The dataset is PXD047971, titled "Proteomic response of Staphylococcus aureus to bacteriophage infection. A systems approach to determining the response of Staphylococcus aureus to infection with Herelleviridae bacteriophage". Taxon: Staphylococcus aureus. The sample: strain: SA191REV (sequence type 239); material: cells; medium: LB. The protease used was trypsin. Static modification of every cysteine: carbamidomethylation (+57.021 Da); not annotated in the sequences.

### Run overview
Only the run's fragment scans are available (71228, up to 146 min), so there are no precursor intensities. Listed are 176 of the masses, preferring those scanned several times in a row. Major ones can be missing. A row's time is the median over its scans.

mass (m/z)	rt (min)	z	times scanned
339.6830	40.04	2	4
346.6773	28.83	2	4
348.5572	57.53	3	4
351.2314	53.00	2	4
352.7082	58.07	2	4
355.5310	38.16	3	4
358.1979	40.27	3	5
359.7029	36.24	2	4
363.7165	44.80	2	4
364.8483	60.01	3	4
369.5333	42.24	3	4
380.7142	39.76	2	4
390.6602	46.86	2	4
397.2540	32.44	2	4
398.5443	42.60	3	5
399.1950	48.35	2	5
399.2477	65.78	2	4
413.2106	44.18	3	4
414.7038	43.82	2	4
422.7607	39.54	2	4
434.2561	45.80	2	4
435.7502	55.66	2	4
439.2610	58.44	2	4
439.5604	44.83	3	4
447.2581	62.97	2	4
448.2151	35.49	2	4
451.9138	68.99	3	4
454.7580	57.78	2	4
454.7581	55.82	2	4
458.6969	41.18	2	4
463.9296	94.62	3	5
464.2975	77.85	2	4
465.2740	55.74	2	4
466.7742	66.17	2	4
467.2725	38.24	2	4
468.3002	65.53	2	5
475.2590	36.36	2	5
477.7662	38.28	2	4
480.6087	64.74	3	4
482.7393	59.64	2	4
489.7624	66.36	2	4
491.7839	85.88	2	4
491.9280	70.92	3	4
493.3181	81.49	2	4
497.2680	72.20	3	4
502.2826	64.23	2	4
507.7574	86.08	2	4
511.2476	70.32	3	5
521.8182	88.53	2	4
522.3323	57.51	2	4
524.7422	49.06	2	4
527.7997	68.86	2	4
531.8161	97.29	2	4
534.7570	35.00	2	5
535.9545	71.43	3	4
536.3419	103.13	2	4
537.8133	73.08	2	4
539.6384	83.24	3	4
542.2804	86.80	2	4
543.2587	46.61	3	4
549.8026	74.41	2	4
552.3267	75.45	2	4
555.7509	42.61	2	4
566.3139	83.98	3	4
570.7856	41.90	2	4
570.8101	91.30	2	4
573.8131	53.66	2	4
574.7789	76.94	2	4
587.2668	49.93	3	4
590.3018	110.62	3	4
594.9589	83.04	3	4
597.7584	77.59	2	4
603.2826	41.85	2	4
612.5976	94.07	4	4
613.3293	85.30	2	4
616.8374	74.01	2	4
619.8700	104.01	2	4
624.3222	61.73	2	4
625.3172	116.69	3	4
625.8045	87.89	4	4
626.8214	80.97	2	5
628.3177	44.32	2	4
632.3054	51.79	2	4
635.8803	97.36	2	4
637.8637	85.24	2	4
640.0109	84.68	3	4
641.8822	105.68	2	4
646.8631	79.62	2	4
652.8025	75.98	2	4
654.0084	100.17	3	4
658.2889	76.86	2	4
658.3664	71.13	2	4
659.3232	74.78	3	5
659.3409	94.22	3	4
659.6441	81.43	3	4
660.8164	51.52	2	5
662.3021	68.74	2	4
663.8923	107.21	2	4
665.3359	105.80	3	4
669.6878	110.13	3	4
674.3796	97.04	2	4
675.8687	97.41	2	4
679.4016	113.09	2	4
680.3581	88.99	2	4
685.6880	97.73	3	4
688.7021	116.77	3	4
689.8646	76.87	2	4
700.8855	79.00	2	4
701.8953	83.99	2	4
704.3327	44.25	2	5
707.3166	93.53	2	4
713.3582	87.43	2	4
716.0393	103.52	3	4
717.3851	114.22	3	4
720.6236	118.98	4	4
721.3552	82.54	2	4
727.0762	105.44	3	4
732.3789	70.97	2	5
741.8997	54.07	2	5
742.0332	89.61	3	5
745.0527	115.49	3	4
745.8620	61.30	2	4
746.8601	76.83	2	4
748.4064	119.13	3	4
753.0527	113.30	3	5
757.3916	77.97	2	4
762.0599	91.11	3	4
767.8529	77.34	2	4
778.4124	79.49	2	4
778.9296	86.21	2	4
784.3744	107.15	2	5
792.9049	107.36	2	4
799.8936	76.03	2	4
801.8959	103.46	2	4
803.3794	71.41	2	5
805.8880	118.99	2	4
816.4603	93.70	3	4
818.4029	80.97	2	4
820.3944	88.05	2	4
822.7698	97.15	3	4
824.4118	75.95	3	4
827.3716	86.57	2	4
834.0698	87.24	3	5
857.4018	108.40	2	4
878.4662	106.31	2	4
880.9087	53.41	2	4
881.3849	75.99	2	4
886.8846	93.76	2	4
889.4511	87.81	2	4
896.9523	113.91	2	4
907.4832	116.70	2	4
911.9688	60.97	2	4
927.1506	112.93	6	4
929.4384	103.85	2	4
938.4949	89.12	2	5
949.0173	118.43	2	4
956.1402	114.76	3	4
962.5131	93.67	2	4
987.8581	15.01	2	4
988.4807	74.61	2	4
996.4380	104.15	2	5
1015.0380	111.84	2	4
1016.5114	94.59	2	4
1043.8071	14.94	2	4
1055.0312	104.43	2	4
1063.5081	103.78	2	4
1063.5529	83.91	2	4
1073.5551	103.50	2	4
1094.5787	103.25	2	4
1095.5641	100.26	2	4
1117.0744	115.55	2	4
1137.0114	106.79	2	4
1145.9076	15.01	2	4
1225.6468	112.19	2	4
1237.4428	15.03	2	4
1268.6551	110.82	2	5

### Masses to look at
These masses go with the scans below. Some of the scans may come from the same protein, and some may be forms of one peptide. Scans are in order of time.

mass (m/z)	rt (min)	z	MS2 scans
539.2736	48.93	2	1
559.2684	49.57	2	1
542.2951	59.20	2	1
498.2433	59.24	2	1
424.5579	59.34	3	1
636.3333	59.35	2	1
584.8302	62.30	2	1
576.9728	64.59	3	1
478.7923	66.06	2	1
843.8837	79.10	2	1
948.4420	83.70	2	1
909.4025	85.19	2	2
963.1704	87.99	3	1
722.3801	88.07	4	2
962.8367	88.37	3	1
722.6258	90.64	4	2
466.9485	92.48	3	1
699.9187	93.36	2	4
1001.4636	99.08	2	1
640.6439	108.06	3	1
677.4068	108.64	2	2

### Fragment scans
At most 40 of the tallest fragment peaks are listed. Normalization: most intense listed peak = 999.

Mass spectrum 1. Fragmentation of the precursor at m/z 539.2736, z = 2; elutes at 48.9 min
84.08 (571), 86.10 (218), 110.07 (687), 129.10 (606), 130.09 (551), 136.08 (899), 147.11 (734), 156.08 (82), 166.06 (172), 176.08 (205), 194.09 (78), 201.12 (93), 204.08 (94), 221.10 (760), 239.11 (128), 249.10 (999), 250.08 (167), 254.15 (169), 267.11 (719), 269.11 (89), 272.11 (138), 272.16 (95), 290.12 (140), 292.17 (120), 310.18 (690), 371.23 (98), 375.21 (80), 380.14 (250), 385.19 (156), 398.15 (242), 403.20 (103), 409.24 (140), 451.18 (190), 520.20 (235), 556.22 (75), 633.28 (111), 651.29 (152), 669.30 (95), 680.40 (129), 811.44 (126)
Sequence: EHMASLVYK
Confidence: secure, 99%
From: UDP-N-acetylglucosamine 1-carboxyvinyltransferase 1 (murA1, Q931H5)
Annotated peaks:
* 147.11 = y1
* 310.18 = y2
* 409.24 = y3
* 680.40 = y6
* 811.44 = y7
* 267.11 = b2
* 398.15 = b3
* 556.22 = b5
* 669.30 = b6
* 129.10 = y1-H2O
* 130.09 = y1-NH3
* 292.17 = y2-H2O
* 249.10 = b2-H2O
* 380.14 = b3-H2O
* 451.18 = b4-H2O
* 651.29 = b6-H2O
* 239.11 = a2
* 201.12 = internal-SL
* 254.15 = internal-ASL-H2O
* 269.11 = internal-HM
* 272.11 = internal-MAS-H2O
* 272.16 = internal-ASL
* 290.12 = internal-MAS
* 371.23 = internal-ASLV
* 403.20 = internal-MASL
* 84.08 = immonium K-NH3
* 86.10 = immonium L/I
* 110.07 = immonium H
* 136.08 = immonium Y

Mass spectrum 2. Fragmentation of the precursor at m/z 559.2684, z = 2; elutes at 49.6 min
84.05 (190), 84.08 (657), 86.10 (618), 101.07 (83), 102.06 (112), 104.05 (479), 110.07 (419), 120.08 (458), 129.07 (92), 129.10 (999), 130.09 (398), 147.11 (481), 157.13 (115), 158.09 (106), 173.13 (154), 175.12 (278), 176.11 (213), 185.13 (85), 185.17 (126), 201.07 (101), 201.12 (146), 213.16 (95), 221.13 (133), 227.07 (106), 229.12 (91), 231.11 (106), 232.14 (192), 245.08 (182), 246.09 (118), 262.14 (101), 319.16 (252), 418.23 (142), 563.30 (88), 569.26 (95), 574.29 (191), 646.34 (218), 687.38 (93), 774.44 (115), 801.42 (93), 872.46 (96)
Sequence: MNANINVEGR
Confidence: probable, 90%
From: UDP-N-acetylglucosamine 1-carboxyvinyltransferase 1 (murA1, Q931H5)
Annotated peaks:
* 175.12 = y1
* 232.14 = y2
* 574.29 = y5
* 687.38 = y6
* 801.42 = y7
* 872.46 = y8
* 246.09 = b2
* 158.09 = y1-NH3
* 84.05 = immonium E-H2O
* 86.10 = immonium L/I
* 102.06 = immonium E
* 104.05 = immonium M

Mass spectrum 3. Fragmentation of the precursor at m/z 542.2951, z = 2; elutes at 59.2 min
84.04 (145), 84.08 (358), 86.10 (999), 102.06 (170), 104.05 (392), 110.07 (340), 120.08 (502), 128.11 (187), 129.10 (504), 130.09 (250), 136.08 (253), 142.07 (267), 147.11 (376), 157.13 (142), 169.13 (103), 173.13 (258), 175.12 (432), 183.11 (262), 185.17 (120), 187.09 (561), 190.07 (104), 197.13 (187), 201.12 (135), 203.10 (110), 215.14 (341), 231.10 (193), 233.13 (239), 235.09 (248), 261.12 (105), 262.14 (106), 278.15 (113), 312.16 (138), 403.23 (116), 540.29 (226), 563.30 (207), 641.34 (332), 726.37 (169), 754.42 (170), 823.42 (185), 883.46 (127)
Sequence: VTELTHLDR
Confidence: secure, 99%
From: UDP-N-acetylglucosamine 1-carboxyvinyltransferase 1 (murA1, Q931H5)
Annotated peaks:
* 175.12 = y1
* 403.23 = y3
* 540.29 = y4
* 641.34 = y5
* 754.42 = y6
* 883.46 = y7
* 201.12 = b2
* 183.11 = b2-H2O
* 312.16 = b3-H2O
* 173.13 = a2
* 84.04 = immonium E-H2O
* 86.10 = immonium L/I
* 102.06 = immonium E
* 110.07 = immonium H

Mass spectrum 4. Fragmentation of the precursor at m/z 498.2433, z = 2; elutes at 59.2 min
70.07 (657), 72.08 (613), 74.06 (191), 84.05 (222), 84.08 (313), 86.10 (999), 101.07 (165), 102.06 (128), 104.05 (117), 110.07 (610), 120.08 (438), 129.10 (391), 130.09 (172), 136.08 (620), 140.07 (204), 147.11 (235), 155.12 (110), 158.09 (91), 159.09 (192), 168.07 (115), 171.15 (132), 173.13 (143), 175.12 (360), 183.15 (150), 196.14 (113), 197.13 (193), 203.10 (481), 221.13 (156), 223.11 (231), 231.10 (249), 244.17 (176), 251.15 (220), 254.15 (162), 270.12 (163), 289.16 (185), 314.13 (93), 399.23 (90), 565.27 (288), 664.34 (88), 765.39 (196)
Sequence: TETVFENR
Confidence: secure, 99%
From: UDP-N-acetylglucosamine 1-carboxyvinyltransferase 1 (murA1, Q931H5)
Annotated peaks:
* 175.12 = y1
* 289.16 = y2
* 565.27 = y4
* 664.34 = y5
* 765.39 = y6
* 231.10 = b2
* 158.09 = y1-NH3
* 314.13 = b3-H2O
* 74.06 = a1
* 203.10 = a2
* 72.08 = immonium V
* 84.05 = immonium E-H2O
* 102.06 = immonium E
* 120.08 = immonium F

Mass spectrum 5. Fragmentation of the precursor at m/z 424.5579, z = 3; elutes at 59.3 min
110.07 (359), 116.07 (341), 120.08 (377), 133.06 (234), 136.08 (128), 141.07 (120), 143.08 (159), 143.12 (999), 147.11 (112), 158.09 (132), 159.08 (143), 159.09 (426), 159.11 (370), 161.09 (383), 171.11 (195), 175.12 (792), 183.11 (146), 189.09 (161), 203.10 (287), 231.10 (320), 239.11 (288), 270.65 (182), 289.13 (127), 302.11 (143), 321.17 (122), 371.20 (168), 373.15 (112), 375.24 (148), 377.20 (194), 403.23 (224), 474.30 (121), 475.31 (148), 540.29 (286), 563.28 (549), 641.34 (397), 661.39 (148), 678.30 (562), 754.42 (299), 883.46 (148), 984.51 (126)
Against scan 3, the neutral mass is about 188.08 Da heavier. Shared peaks include that scan's y1, y3, y4, y5, y6 and y7.
Sequence: TSVTELTHLDR
Confidence: secure, 99%
From: UDP-N-acetylglucosamine 1-carboxyvinyltransferase 1 (murA1, Q931H5)
Annotated peaks:
* 175.12 = y1
* 403.23 = y3
* 540.29 = y4
* 270.65 = y4²⁺
* 641.34 = y5
* 321.17 = y5²⁺
* 754.42 = y6
* 883.46 = y7
* 984.51 = y8
* 189.09 = b2
* 158.09 = y1-NH3
* 161.09 = a2
* 110.07 = immonium H

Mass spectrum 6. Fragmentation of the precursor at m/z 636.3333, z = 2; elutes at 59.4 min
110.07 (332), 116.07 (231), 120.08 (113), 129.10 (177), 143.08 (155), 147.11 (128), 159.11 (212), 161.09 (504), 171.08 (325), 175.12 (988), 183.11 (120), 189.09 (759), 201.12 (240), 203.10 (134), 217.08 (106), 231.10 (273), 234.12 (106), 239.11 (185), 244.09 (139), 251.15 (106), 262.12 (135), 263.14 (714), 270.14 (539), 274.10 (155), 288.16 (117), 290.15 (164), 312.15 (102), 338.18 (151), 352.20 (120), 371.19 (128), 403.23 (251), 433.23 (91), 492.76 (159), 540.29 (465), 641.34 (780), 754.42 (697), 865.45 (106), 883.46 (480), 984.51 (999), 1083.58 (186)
The same neutral mass as scan 5, at another charge and at about the same time. Recurring here: scan 5's b2, y1, y3, y4, y5, y6, y7 and y8.
Sequence: TSVTELTHLDR
Confidence: secure, 99%
From: UDP-N-acetylglucosamine 1-carboxyvinyltransferase 1 (murA1, Q931H5)
Annotated peaks:
* 175.12 = y1
* 290.15 = y2
* 403.23 = y3
* 540.29 = y4
* 641.34 = y5
* 754.42 = y6
* 883.46 = y7
* 984.51 = y8
* 492.76 = y8²⁺
* 1083.58 = y9
* 189.09 = b2
* 288.16 = b3
* 865.45 = y7-H2O
* 433.23 = y7-H2O²⁺
* 171.08 = b2-H2O
* 270.14 = b3-H2O
* 371.19 = b4-H2O
* 161.09 = a2
* 183.11 = internal-VT-H2O
* 201.12 = internal-VT
* 203.10 = internal-TE-CO
* 231.10 = internal-TE
* 239.11 = internal-TH
* 251.15 = internal-HL
* 352.20 = internal-LTH
* 110.07 = immonium H

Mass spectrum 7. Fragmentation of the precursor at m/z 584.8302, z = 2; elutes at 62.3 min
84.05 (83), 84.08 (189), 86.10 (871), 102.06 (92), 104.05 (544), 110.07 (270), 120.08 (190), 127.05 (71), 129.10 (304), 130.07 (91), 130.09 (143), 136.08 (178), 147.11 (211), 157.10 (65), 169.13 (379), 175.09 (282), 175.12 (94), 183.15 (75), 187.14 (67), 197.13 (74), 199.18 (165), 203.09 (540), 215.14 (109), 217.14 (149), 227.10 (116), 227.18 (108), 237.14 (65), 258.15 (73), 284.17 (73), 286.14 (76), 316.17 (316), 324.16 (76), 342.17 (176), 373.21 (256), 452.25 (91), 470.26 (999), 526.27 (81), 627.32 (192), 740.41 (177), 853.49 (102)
Sequence: MALLLTANGHK
Confidence: secure, 99%
From: UDP-N-acetylglucosamine 1-carboxyvinyltransferase 1 (murA1, Q931H5)
Annotated peaks:
* 147.11 = y1
* 284.17 = y2
* 526.27 = y5
* 627.32 = y6
* 740.41 = y7
* 853.49 = y8
* 203.09 = b2
* 316.17 = b3
* 129.10 = y1-H2O
* 130.09 = y1-NH3
* 175.09 = a2
* 187.14 = internal-LT-CO
* 197.13 = internal-LT-H2O
* 199.18 = internal-LL-CO
* 215.14 = internal-LT
* 227.18 = internal-LL
* 84.08 = immonium K-NH3
* 86.10 = immonium L/I
* 104.05 = immonium M
* 110.07 = immonium H

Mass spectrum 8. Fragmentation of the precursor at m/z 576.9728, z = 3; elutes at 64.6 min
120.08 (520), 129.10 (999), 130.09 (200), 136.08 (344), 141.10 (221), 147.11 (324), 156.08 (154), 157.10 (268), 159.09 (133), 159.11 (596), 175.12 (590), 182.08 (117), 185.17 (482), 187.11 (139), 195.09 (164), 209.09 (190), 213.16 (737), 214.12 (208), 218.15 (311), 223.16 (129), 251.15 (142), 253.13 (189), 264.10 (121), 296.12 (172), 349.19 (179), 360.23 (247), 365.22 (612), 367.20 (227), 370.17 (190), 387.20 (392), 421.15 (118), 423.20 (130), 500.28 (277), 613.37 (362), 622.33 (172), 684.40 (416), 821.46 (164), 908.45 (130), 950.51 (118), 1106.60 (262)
Sequence: GVESLHGVEHAIIPDR
Confidence: secure, 99%
From: UDP-N-acetylglucosamine 1-carboxyvinyltransferase 1 (murA1, Q931H5)
Annotated peaks:
* 175.12 = y1
* 387.20 = y3
* 500.28 = y4
* 613.37 = y5
* 684.40 = y6
* 821.46 = y7
* 950.51 = y8
* 1106.60 = y10
* 622.33 = y11²⁺
* 157.10 = b2
* 908.45 = b9
* 370.17 = y3-NH3
* 129.10 = a2
* 423.20 = internal-HGVE

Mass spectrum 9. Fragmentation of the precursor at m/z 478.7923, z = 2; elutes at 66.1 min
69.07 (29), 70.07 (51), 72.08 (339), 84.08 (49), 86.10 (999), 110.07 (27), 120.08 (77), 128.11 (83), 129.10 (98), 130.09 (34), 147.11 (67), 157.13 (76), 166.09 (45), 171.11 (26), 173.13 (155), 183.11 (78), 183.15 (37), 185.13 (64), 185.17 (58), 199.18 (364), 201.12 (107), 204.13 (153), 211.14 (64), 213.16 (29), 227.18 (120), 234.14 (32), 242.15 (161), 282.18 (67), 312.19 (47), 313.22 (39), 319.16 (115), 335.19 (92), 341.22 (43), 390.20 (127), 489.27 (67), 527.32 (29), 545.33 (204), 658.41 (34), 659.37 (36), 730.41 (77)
Sequence: ILAGLVADGK
Confidence: secure, 99%
From: UDP-N-acetylglucosamine 1-carboxyvinyltransferase 1 (murA1, Q931H5)
Annotated peaks:
* 147.11 = y1
* 204.13 = y2
* 319.16 = y3
* 390.20 = y4
* 489.27 = y5
* 659.37 = y7
* 730.41 = y8
* 227.18 = b2
* 129.10 = y1-H2O
* 130.09 = y1-NH3
* 199.18 = a2
* 157.13 = internal-LA-CO
* 171.11 = internal-GL
* 185.13 = internal-LA
* 185.17 = internal-LV-CO
* 213.16 = internal-LV
* 242.15 = internal-LAG
* 341.22 = internal-AGLV
* 72.08 = immonium V
* 84.08 = immonium K-NH3
* 86.10 = immonium L/I

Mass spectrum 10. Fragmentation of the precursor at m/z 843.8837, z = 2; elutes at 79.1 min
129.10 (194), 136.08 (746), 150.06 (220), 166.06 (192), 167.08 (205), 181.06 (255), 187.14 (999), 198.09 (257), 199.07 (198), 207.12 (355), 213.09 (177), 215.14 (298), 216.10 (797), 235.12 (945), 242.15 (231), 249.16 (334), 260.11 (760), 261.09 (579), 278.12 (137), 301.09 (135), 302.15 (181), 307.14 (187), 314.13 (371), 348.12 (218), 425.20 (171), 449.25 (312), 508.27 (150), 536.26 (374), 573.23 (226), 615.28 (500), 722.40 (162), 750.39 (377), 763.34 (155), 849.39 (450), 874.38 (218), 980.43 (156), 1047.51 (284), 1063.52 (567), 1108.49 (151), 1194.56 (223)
Sequence: TLPHPGFPTDMQSQM
Confidence: secure, 99%
From: UDP-N-acetylglucosamine 1-carboxyvinyltransferase 1 (murA1, Q931H5)
Annotated peaks:
* 150.06 = y1
* 278.12 = y2
* 215.14 = b2
* 449.25 = b4
* 750.39 = b7
* 1063.52 = b10
* 1194.56 = b11
* 260.11 = y2-H2O
* 261.09 = y2-NH3
* 348.12 = y3-NH3
* 187.14 = a2
* 722.40 = a7
* 302.15 = internal-PGF
* 314.13 = internal-PTD
* 536.26 = internal-PHPGF
* 573.23 = internal-PTDMQ
* 615.28 = internal-PGFPTD

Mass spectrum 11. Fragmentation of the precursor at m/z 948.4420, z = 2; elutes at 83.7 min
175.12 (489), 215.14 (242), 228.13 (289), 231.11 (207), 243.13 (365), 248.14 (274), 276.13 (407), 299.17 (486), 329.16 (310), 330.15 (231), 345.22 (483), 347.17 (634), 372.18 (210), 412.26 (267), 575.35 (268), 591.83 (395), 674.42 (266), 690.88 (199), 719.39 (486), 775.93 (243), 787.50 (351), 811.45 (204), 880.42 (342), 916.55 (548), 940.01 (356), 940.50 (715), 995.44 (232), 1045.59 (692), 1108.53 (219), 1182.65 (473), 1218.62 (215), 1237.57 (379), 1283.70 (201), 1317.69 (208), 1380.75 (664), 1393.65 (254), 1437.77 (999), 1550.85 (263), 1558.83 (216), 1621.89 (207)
Sequence: LEEMGVELDYQEDGIR
Confidence: secure, 99%
From: UDP-N-acetylglucosamine 1-carboxyvinyltransferase 1 (murA1, Q931H5)
Annotated peaks:
* 175.12 = y1
* 345.22 = y3
* 880.42 = y7
* 995.44 = y8
* 1108.53 = y9
* 1237.57 = y10
* 1393.65 = y12
* 243.13 = b2
* 372.18 = b3
* 215.14 = a2
Likely co-fragmented peptide: QFALGPTHEELVTSIVR, 2+, precursor 949.01. Ions: b2 276.13, b3 347.17, y5 575.35, y6 674.42, y7 787.50, y8 916.55, y9 1045.59, y10 1182.65, y11 1283.70, y12 1380.75, y13 1437.77, y14 1550.85, y15 1621.89

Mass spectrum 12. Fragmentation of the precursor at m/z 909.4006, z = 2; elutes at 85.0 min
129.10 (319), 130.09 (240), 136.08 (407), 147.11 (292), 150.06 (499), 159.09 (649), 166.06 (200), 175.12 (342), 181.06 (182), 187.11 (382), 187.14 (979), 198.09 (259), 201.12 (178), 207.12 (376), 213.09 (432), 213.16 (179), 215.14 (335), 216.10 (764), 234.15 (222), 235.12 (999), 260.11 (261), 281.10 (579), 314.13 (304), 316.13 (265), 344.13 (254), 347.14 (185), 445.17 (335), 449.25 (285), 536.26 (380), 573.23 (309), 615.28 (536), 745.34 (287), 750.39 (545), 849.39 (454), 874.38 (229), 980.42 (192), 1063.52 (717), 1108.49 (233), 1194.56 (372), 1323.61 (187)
Relative to scan 10, this peptide measures about 131.03 Da heavier. Recurring here: scan 10's b2, b4, b7, b10, b11 and y1.
Sequence: TLPHPGFPTDMQSQMM
Confidence: probable, 90%
From: UDP-N-acetylglucosamine 1-carboxyvinyltransferase 1 (murA1, Q931H5)
Annotated peaks:
* 150.06 = y1
* 281.10 = y2
* 215.14 = b2
* 449.25 = b4
* 750.39 = b7
* 1063.52 = b10
* 1194.56 = b11
* 187.14 = a2
* 314.13 = internal-PTD
* 347.14 = internal-MQS
* 445.17 = internal-PTDM
* 536.26 = internal-PHPGF
* 573.23 = internal-PTDMQ
* 615.28 = internal-PGFPTD

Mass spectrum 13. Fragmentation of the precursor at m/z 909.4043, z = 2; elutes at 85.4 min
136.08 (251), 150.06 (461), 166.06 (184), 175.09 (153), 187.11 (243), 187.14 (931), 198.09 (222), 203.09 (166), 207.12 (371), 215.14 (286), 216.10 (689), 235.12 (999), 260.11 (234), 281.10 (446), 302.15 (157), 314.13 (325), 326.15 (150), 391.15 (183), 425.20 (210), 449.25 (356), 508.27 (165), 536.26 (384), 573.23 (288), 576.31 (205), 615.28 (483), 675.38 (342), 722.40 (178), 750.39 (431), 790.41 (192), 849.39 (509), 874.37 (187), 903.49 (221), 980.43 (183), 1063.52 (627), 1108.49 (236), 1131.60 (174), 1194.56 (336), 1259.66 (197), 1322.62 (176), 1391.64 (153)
The same precursor as scan 12 and at about the same time. Recurring here: that scan's b2, b4, b7, b10, b11, y1 and y2.
Sequence: TLPHPGFPTDMQSQMM
Confidence: secure, 99%
From: UDP-N-acetylglucosamine 1-carboxyvinyltransferase 1 (murA1, Q931H5)
Annotated peaks:
* 150.06 = y1
* 281.10 = y2
* 215.14 = b2
* 449.25 = b4
* 750.39 = b7
* 1063.52 = b10
* 1194.56 = b11
* 1322.62 = b12
* 391.15 = y3-H2O
* 1391.64 = b13-H2O
* 187.14 = a2
* 722.40 = a7
* 302.15 = internal-PGF
* 314.13 = internal-PTD
* 536.26 = internal-PHPGF
* 573.23 = internal-PTDMQ
* 615.28 = internal-PGFPTD

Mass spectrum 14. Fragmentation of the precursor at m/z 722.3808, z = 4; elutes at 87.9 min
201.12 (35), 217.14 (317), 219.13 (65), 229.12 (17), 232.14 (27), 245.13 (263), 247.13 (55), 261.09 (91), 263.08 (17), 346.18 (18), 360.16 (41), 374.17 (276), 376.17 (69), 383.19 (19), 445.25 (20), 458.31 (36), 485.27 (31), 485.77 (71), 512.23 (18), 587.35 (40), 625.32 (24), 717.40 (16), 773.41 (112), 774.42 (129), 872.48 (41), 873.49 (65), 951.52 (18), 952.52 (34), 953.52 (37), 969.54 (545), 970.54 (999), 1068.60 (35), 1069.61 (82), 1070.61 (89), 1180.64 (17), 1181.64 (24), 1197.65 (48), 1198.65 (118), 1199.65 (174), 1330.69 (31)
Sequence: ITGAGTDTITINGVESLHGVEHAIIPDR
Confidence: uncertain, 60%
Alternatives: something unlisted - uncertain, 40%
From: UDP-N-acetylglucosamine 1-carboxyvinyltransferase 1 (murA1, Q931H5), if the peptide is right
Annotated peaks: -

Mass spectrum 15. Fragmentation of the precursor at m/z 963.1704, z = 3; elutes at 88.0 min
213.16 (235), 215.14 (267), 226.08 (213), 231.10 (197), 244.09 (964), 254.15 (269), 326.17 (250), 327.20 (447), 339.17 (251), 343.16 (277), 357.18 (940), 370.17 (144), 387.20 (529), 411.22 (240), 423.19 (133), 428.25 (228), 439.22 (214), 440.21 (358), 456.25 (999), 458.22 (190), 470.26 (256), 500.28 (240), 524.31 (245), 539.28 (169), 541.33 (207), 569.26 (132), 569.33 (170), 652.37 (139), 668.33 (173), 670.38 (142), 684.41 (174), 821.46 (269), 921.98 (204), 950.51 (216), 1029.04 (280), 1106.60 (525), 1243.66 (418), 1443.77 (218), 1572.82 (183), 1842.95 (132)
Sequence: ITGAGTDTITINGVESLHGVEHAIIPDR with an M+1 precursor
Confidence: probable, 90%
From: UDP-N-acetylglucosamine 1-carboxyvinyltransferase 1 (murA1, Q931H5)
Annotated peaks:
* 387.20 = y3
* 500.28 = y4
* 684.41 = y6
* 821.46 = y7
* 950.51 = y8
* 1106.60 = y10
* 1243.66 = y11
* 1443.77 = y13
* 1572.82 = y14
* 1842.95 = y17
* 921.98 = y17²⁺
* 1029.04 = y19²⁺
* 215.14 = b2
* 370.17 = y3-NH3
* 254.15 = b3-H2O
* 326.17 = internal-IPD

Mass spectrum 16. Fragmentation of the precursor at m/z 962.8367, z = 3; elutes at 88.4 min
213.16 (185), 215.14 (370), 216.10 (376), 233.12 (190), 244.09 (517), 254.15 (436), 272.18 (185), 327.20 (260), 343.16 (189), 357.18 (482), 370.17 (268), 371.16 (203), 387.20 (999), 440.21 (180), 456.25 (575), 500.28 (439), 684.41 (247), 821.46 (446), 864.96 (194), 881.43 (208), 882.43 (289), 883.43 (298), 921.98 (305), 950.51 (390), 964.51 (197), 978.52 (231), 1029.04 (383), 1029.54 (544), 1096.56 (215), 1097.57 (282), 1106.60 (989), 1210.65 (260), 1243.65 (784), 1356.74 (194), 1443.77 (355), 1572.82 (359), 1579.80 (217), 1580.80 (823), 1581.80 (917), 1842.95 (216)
Against scan 8, the neutral mass is about 1157.59 Da heavier. Shared peaks include that scan's y3, y4, y6, y7, y8 and y10.
Sequence: ITGAGTDTITINGVESLHGVEHAIIPDR
Confidence: secure, 99%
From: UDP-N-acetylglucosamine 1-carboxyvinyltransferase 1 (murA1, Q931H5)
Annotated peaks:
* 387.20 = y3
* 500.28 = y4
* 684.41 = y6
* 821.46 = y7
* 950.51 = y8
* 1106.60 = y10
* 1243.65 = y11
* 1356.74 = y12
* 1443.77 = y13
* 1572.82 = y14
* 864.96 = y16²⁺
* 1842.95 = y17
* 921.98 = y17²⁺
* 978.52 = y18²⁺
* 1029.04 = y19²⁺
* 215.14 = b2
* 370.17 = y3-NH3
* 254.15 = b3-H2O
* 1029.54 = y19²⁺ M+1

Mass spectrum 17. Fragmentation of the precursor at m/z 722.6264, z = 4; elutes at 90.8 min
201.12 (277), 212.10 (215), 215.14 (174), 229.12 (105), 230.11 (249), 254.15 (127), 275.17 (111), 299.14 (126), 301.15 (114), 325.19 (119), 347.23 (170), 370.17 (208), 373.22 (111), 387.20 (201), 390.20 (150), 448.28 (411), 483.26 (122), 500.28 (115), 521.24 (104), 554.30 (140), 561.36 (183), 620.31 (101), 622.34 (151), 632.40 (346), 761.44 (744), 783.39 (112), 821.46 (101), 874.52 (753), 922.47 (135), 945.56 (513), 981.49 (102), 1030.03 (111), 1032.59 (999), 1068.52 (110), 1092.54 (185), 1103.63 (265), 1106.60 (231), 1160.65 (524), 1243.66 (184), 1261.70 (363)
Relative to scan 16, this peptide measures about 0.99 Da heavier. The peaks in common include scan 16's b2, y3, y4, y7, y10 and y11. Moved by the same mass, divided by the ion's charge: that scan's y17²⁺ to 922.47.
Sequence: ITGAGTDTITIN(deam)GVESLHGVEHAIIPDR
Confidence: favoured, 80%
Alternatives: something unlisted - outside chance, 20%
From: UDP-N-acetylglucosamine 1-carboxyvinyltransferase 1 (murA1, Q931H5), if the peptide is right
Annotated peaks:
* 387.20 = y3
* 500.28 = y4
* 821.46 = y7
* 1106.60 = y10
* 1243.66 = y11
* 622.34 = y11²⁺
* 922.47 = y17²⁺
* 215.14 = b2
* 370.17 = y3-NH3
* 254.15 = b3-H2O
* 325.19 = b4-H2O
* 483.26 = b6-H2O

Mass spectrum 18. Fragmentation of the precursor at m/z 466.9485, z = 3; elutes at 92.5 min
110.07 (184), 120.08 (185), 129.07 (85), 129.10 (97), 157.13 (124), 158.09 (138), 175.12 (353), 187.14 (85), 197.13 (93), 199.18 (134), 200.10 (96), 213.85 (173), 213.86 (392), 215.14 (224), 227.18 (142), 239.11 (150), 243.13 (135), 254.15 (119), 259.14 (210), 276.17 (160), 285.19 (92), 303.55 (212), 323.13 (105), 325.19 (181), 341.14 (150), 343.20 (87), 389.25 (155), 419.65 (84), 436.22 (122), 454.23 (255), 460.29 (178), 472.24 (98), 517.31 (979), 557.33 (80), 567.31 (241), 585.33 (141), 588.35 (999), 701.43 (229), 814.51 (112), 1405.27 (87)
Sequence: IEAGTLLIAGAITR
Confidence: secure, 99%
From: UDP-N-acetylglucosamine 1-carboxyvinyltransferase 1 (murA1, Q931H5)
Annotated peaks:
* 175.12 = y1
* 276.17 = y2
* 389.25 = y3
* 460.29 = y4
* 517.31 = y5
* 588.35 = y6
* 701.43 = y7
* 814.51 = y8
* 243.13 = b2
* 472.24 = b5
* 585.33 = b6
* 158.09 = y1-NH3
* 259.14 = y2-NH3
* 454.23 = b5-H2O
* 567.31 = b6-H2O
* 215.14 = a2
* 557.33 = a6
* 129.07 = internal-AG
* 199.18 = internal-LL-CO
* 200.10 = internal-AGA
* 227.18 = internal-LL
* 343.20 = internal-AGTL

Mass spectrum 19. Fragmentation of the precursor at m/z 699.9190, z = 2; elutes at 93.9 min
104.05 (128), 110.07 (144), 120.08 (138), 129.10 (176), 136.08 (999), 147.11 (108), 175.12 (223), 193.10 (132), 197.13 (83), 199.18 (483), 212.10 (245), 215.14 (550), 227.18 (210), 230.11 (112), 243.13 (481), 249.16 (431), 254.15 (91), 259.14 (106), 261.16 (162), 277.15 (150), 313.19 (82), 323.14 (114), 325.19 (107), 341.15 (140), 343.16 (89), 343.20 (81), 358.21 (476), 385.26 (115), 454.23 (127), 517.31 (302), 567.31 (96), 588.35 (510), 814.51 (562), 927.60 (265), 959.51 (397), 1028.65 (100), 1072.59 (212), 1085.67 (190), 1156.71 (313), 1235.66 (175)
Same neutral mass as scan 18, at another charge. The peaks in common include scan 18's b2, y1, y5, y6 and y8.
Sequence: IEAGTLLIAGAITR
Confidence: secure, 99%
From: UDP-N-acetylglucosamine 1-carboxyvinyltransferase 1 (murA1, Q931H5)
Annotated peaks:
* 175.12 = y1
* 517.31 = y5
* 588.35 = y6
* 814.51 = y8
* 927.60 = y9
* 1028.65 = y10
* 1085.67 = y11
* 1156.71 = y12
* 243.13 = b2
* 259.14 = y2-NH3
* 454.23 = b5-H2O
* 567.31 = b6-H2O
* 215.14 = a2
* 212.10 = internal-AGT-H2O
* 230.11 = internal-AGT
* 313.19 = internal-IAGA
* 343.20 = internal-AGTL

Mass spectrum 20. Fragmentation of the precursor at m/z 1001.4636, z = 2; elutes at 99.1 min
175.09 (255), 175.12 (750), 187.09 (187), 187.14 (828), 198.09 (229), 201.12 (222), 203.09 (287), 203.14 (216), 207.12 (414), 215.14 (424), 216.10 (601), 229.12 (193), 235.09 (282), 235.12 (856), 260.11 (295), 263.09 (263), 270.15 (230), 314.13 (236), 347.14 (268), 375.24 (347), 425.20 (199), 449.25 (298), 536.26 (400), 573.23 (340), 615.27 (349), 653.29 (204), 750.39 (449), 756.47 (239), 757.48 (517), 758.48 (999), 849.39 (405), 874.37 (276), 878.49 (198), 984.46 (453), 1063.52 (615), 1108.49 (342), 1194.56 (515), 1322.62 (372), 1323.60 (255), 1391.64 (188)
Relative to scan 13, this peptide measures about 184.12 Da heavier. Shared peaks include scan 13's b2, b4, b7, b10, b11 and b12.
Sequence: TLPHPGFPTDMQSQMMAL
Confidence: probable, 90%
From: UDP-N-acetylglucosamine 1-carboxyvinyltransferase 1 (murA1, Q931H5)
Annotated peaks:
* 203.14 = y2
* 215.14 = b2
* 449.25 = b4
* 750.39 = b7
* 1063.52 = b10
* 1194.56 = b11
* 1322.62 = b12
* 1391.64 = b13-H2O
* 187.14 = a2
* 314.13 = internal-PTD
* 347.14 = internal-MQS
* 536.26 = internal-PHPGF
* 573.23 = internal-PTDMQ
* 615.27 = internal-PGFPTD

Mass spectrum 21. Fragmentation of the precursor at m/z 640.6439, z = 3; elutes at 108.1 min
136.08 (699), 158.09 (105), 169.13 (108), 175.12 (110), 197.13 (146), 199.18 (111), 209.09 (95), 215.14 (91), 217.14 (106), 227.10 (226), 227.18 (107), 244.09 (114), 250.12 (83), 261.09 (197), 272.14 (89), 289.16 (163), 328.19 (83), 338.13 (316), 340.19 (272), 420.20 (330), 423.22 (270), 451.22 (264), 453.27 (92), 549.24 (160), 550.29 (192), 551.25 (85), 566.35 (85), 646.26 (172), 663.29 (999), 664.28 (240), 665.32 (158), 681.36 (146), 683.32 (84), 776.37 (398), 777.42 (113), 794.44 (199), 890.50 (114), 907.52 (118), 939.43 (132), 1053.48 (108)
Sequence: EPEIVDLANYINEMGGR
Confidence: secure, 99%
From: UDP-N-acetylglucosamine 1-carboxyvinyltransferase 1 (murA1, Q931H5)
Annotated peaks:
* 175.12 = y1
* 289.16 = y3
* 420.20 = y4
* 549.24 = y5
* 663.29 = y6
* 776.37 = y7
* 939.43 = y8
* 1053.48 = y9
* 227.10 = b2
* 683.32 = b6
* 158.09 = y1-NH3
* 272.14 = y3-NH3
* 646.26 = y6-NH3
* 209.09 = b2-H2O
* 338.13 = b3-H2O
* 451.22 = b4-H2O
* 550.29 = b5-H2O
* 665.32 = b6-H2O
* 244.09 = internal-NE
* 261.09 = internal-EM
* 328.19 = internal-IVD
* 340.19 = internal-PEI
* 136.08 = immonium Y

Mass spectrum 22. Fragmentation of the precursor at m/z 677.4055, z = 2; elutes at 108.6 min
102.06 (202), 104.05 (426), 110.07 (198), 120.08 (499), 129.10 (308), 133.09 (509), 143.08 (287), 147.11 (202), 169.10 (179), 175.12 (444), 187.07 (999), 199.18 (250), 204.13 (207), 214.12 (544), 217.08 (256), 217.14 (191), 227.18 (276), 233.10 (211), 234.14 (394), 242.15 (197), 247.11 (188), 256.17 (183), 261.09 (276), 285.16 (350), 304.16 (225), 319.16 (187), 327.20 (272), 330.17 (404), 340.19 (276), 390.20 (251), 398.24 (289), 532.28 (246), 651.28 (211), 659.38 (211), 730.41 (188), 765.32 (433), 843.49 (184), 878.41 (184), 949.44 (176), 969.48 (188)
Against scan 9, this peptide measures about 397.23 Da heavier. The peaks in common include scan 9's y1, y2, y3, y4, y7 and y8.
Sequence: AAAALILAGLVADGK
Confidence: secure, 99%
From: UDP-N-acetylglucosamine 1-carboxyvinyltransferase 1 (murA1, Q931H5)
Annotated peaks:
* 147.11 = y1
* 204.13 = y2
* 319.16 = y3
* 390.20 = y4
* 659.38 = y7
* 730.41 = y8
* 843.49 = y9
* 143.08 = b2
* 214.12 = b3
* 285.16 = b4
* 398.24 = b5
* 129.10 = y1-H2O
* 242.15 = internal-LAG
* 256.17 = internal-AAL
* 327.20 = internal-AAAL
Likely co-fragmented peptide: NQITHIDFLAINMSEER, 3+, precursor 677.67. Ions: y1 175.12, y2 304.16, y5 651.28, y6 765.32, y7 878.41, y8 949.44, b8 969.48

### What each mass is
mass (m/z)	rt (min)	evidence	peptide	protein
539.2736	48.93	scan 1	EHMASLVYK	murA1
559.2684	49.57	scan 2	MNANINVEGR	murA1
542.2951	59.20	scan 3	VTELTHLDR	murA1
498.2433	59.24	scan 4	TETVFENR	murA1
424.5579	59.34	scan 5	TSVTELTHLDR	murA1
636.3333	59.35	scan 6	TSVTELTHLDR	murA1
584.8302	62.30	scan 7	MALLLTANGHK	murA1
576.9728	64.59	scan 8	GVESLHGVEHAIIPDR	murA1
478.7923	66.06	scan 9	ILAGLVADGK	murA1
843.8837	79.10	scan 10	TLPHPGFPTDMQSQM	murA1
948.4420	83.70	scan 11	LEEMGVELDYQEDGIR	murA1
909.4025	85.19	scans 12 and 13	TLPHPGFPTDMQSQMM	murA1
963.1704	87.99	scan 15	ITGAGTDTITINGVESLHGVEHAIIPDR with an M+1 precursor	murA1
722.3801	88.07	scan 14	ITGAGTDTITINGVESLHGVEHAIIPDR (uncertain)	murA1, if the peptide is right
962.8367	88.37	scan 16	ITGAGTDTITINGVESLHGVEHAIIPDR	murA1
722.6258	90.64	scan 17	ITGAGTDTITIN(deam)GVESLHGVEHAIIPDR (uncertain)	murA1, if the peptide is right
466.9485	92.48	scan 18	IEAGTLLIAGAITR	murA1
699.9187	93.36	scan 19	IEAGTLLIAGAITR	murA1
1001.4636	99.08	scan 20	TLPHPGFPTDMQSQMMAL	murA1
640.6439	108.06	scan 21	EPEIVDLANYINEMGGR	murA1
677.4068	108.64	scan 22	AAAALILAGLVADGK	murA1

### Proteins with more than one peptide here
- Scans 1, 2, 3, 4, 5, 6, 7, 8, 9, 10, 11, 12, 13, 15, 16, 18, 19, 20, 21 and 22: 16 peptides of UDP-N-acetylglucosamine 1-carboxyvinyltransferase 1 (murA1, Q931H5). These scans cover residues 192-250, 261-285, 299-324, 327-334, 344-353 and 375-400 of its 421 residues. Scans 14 and 17 may belong here too.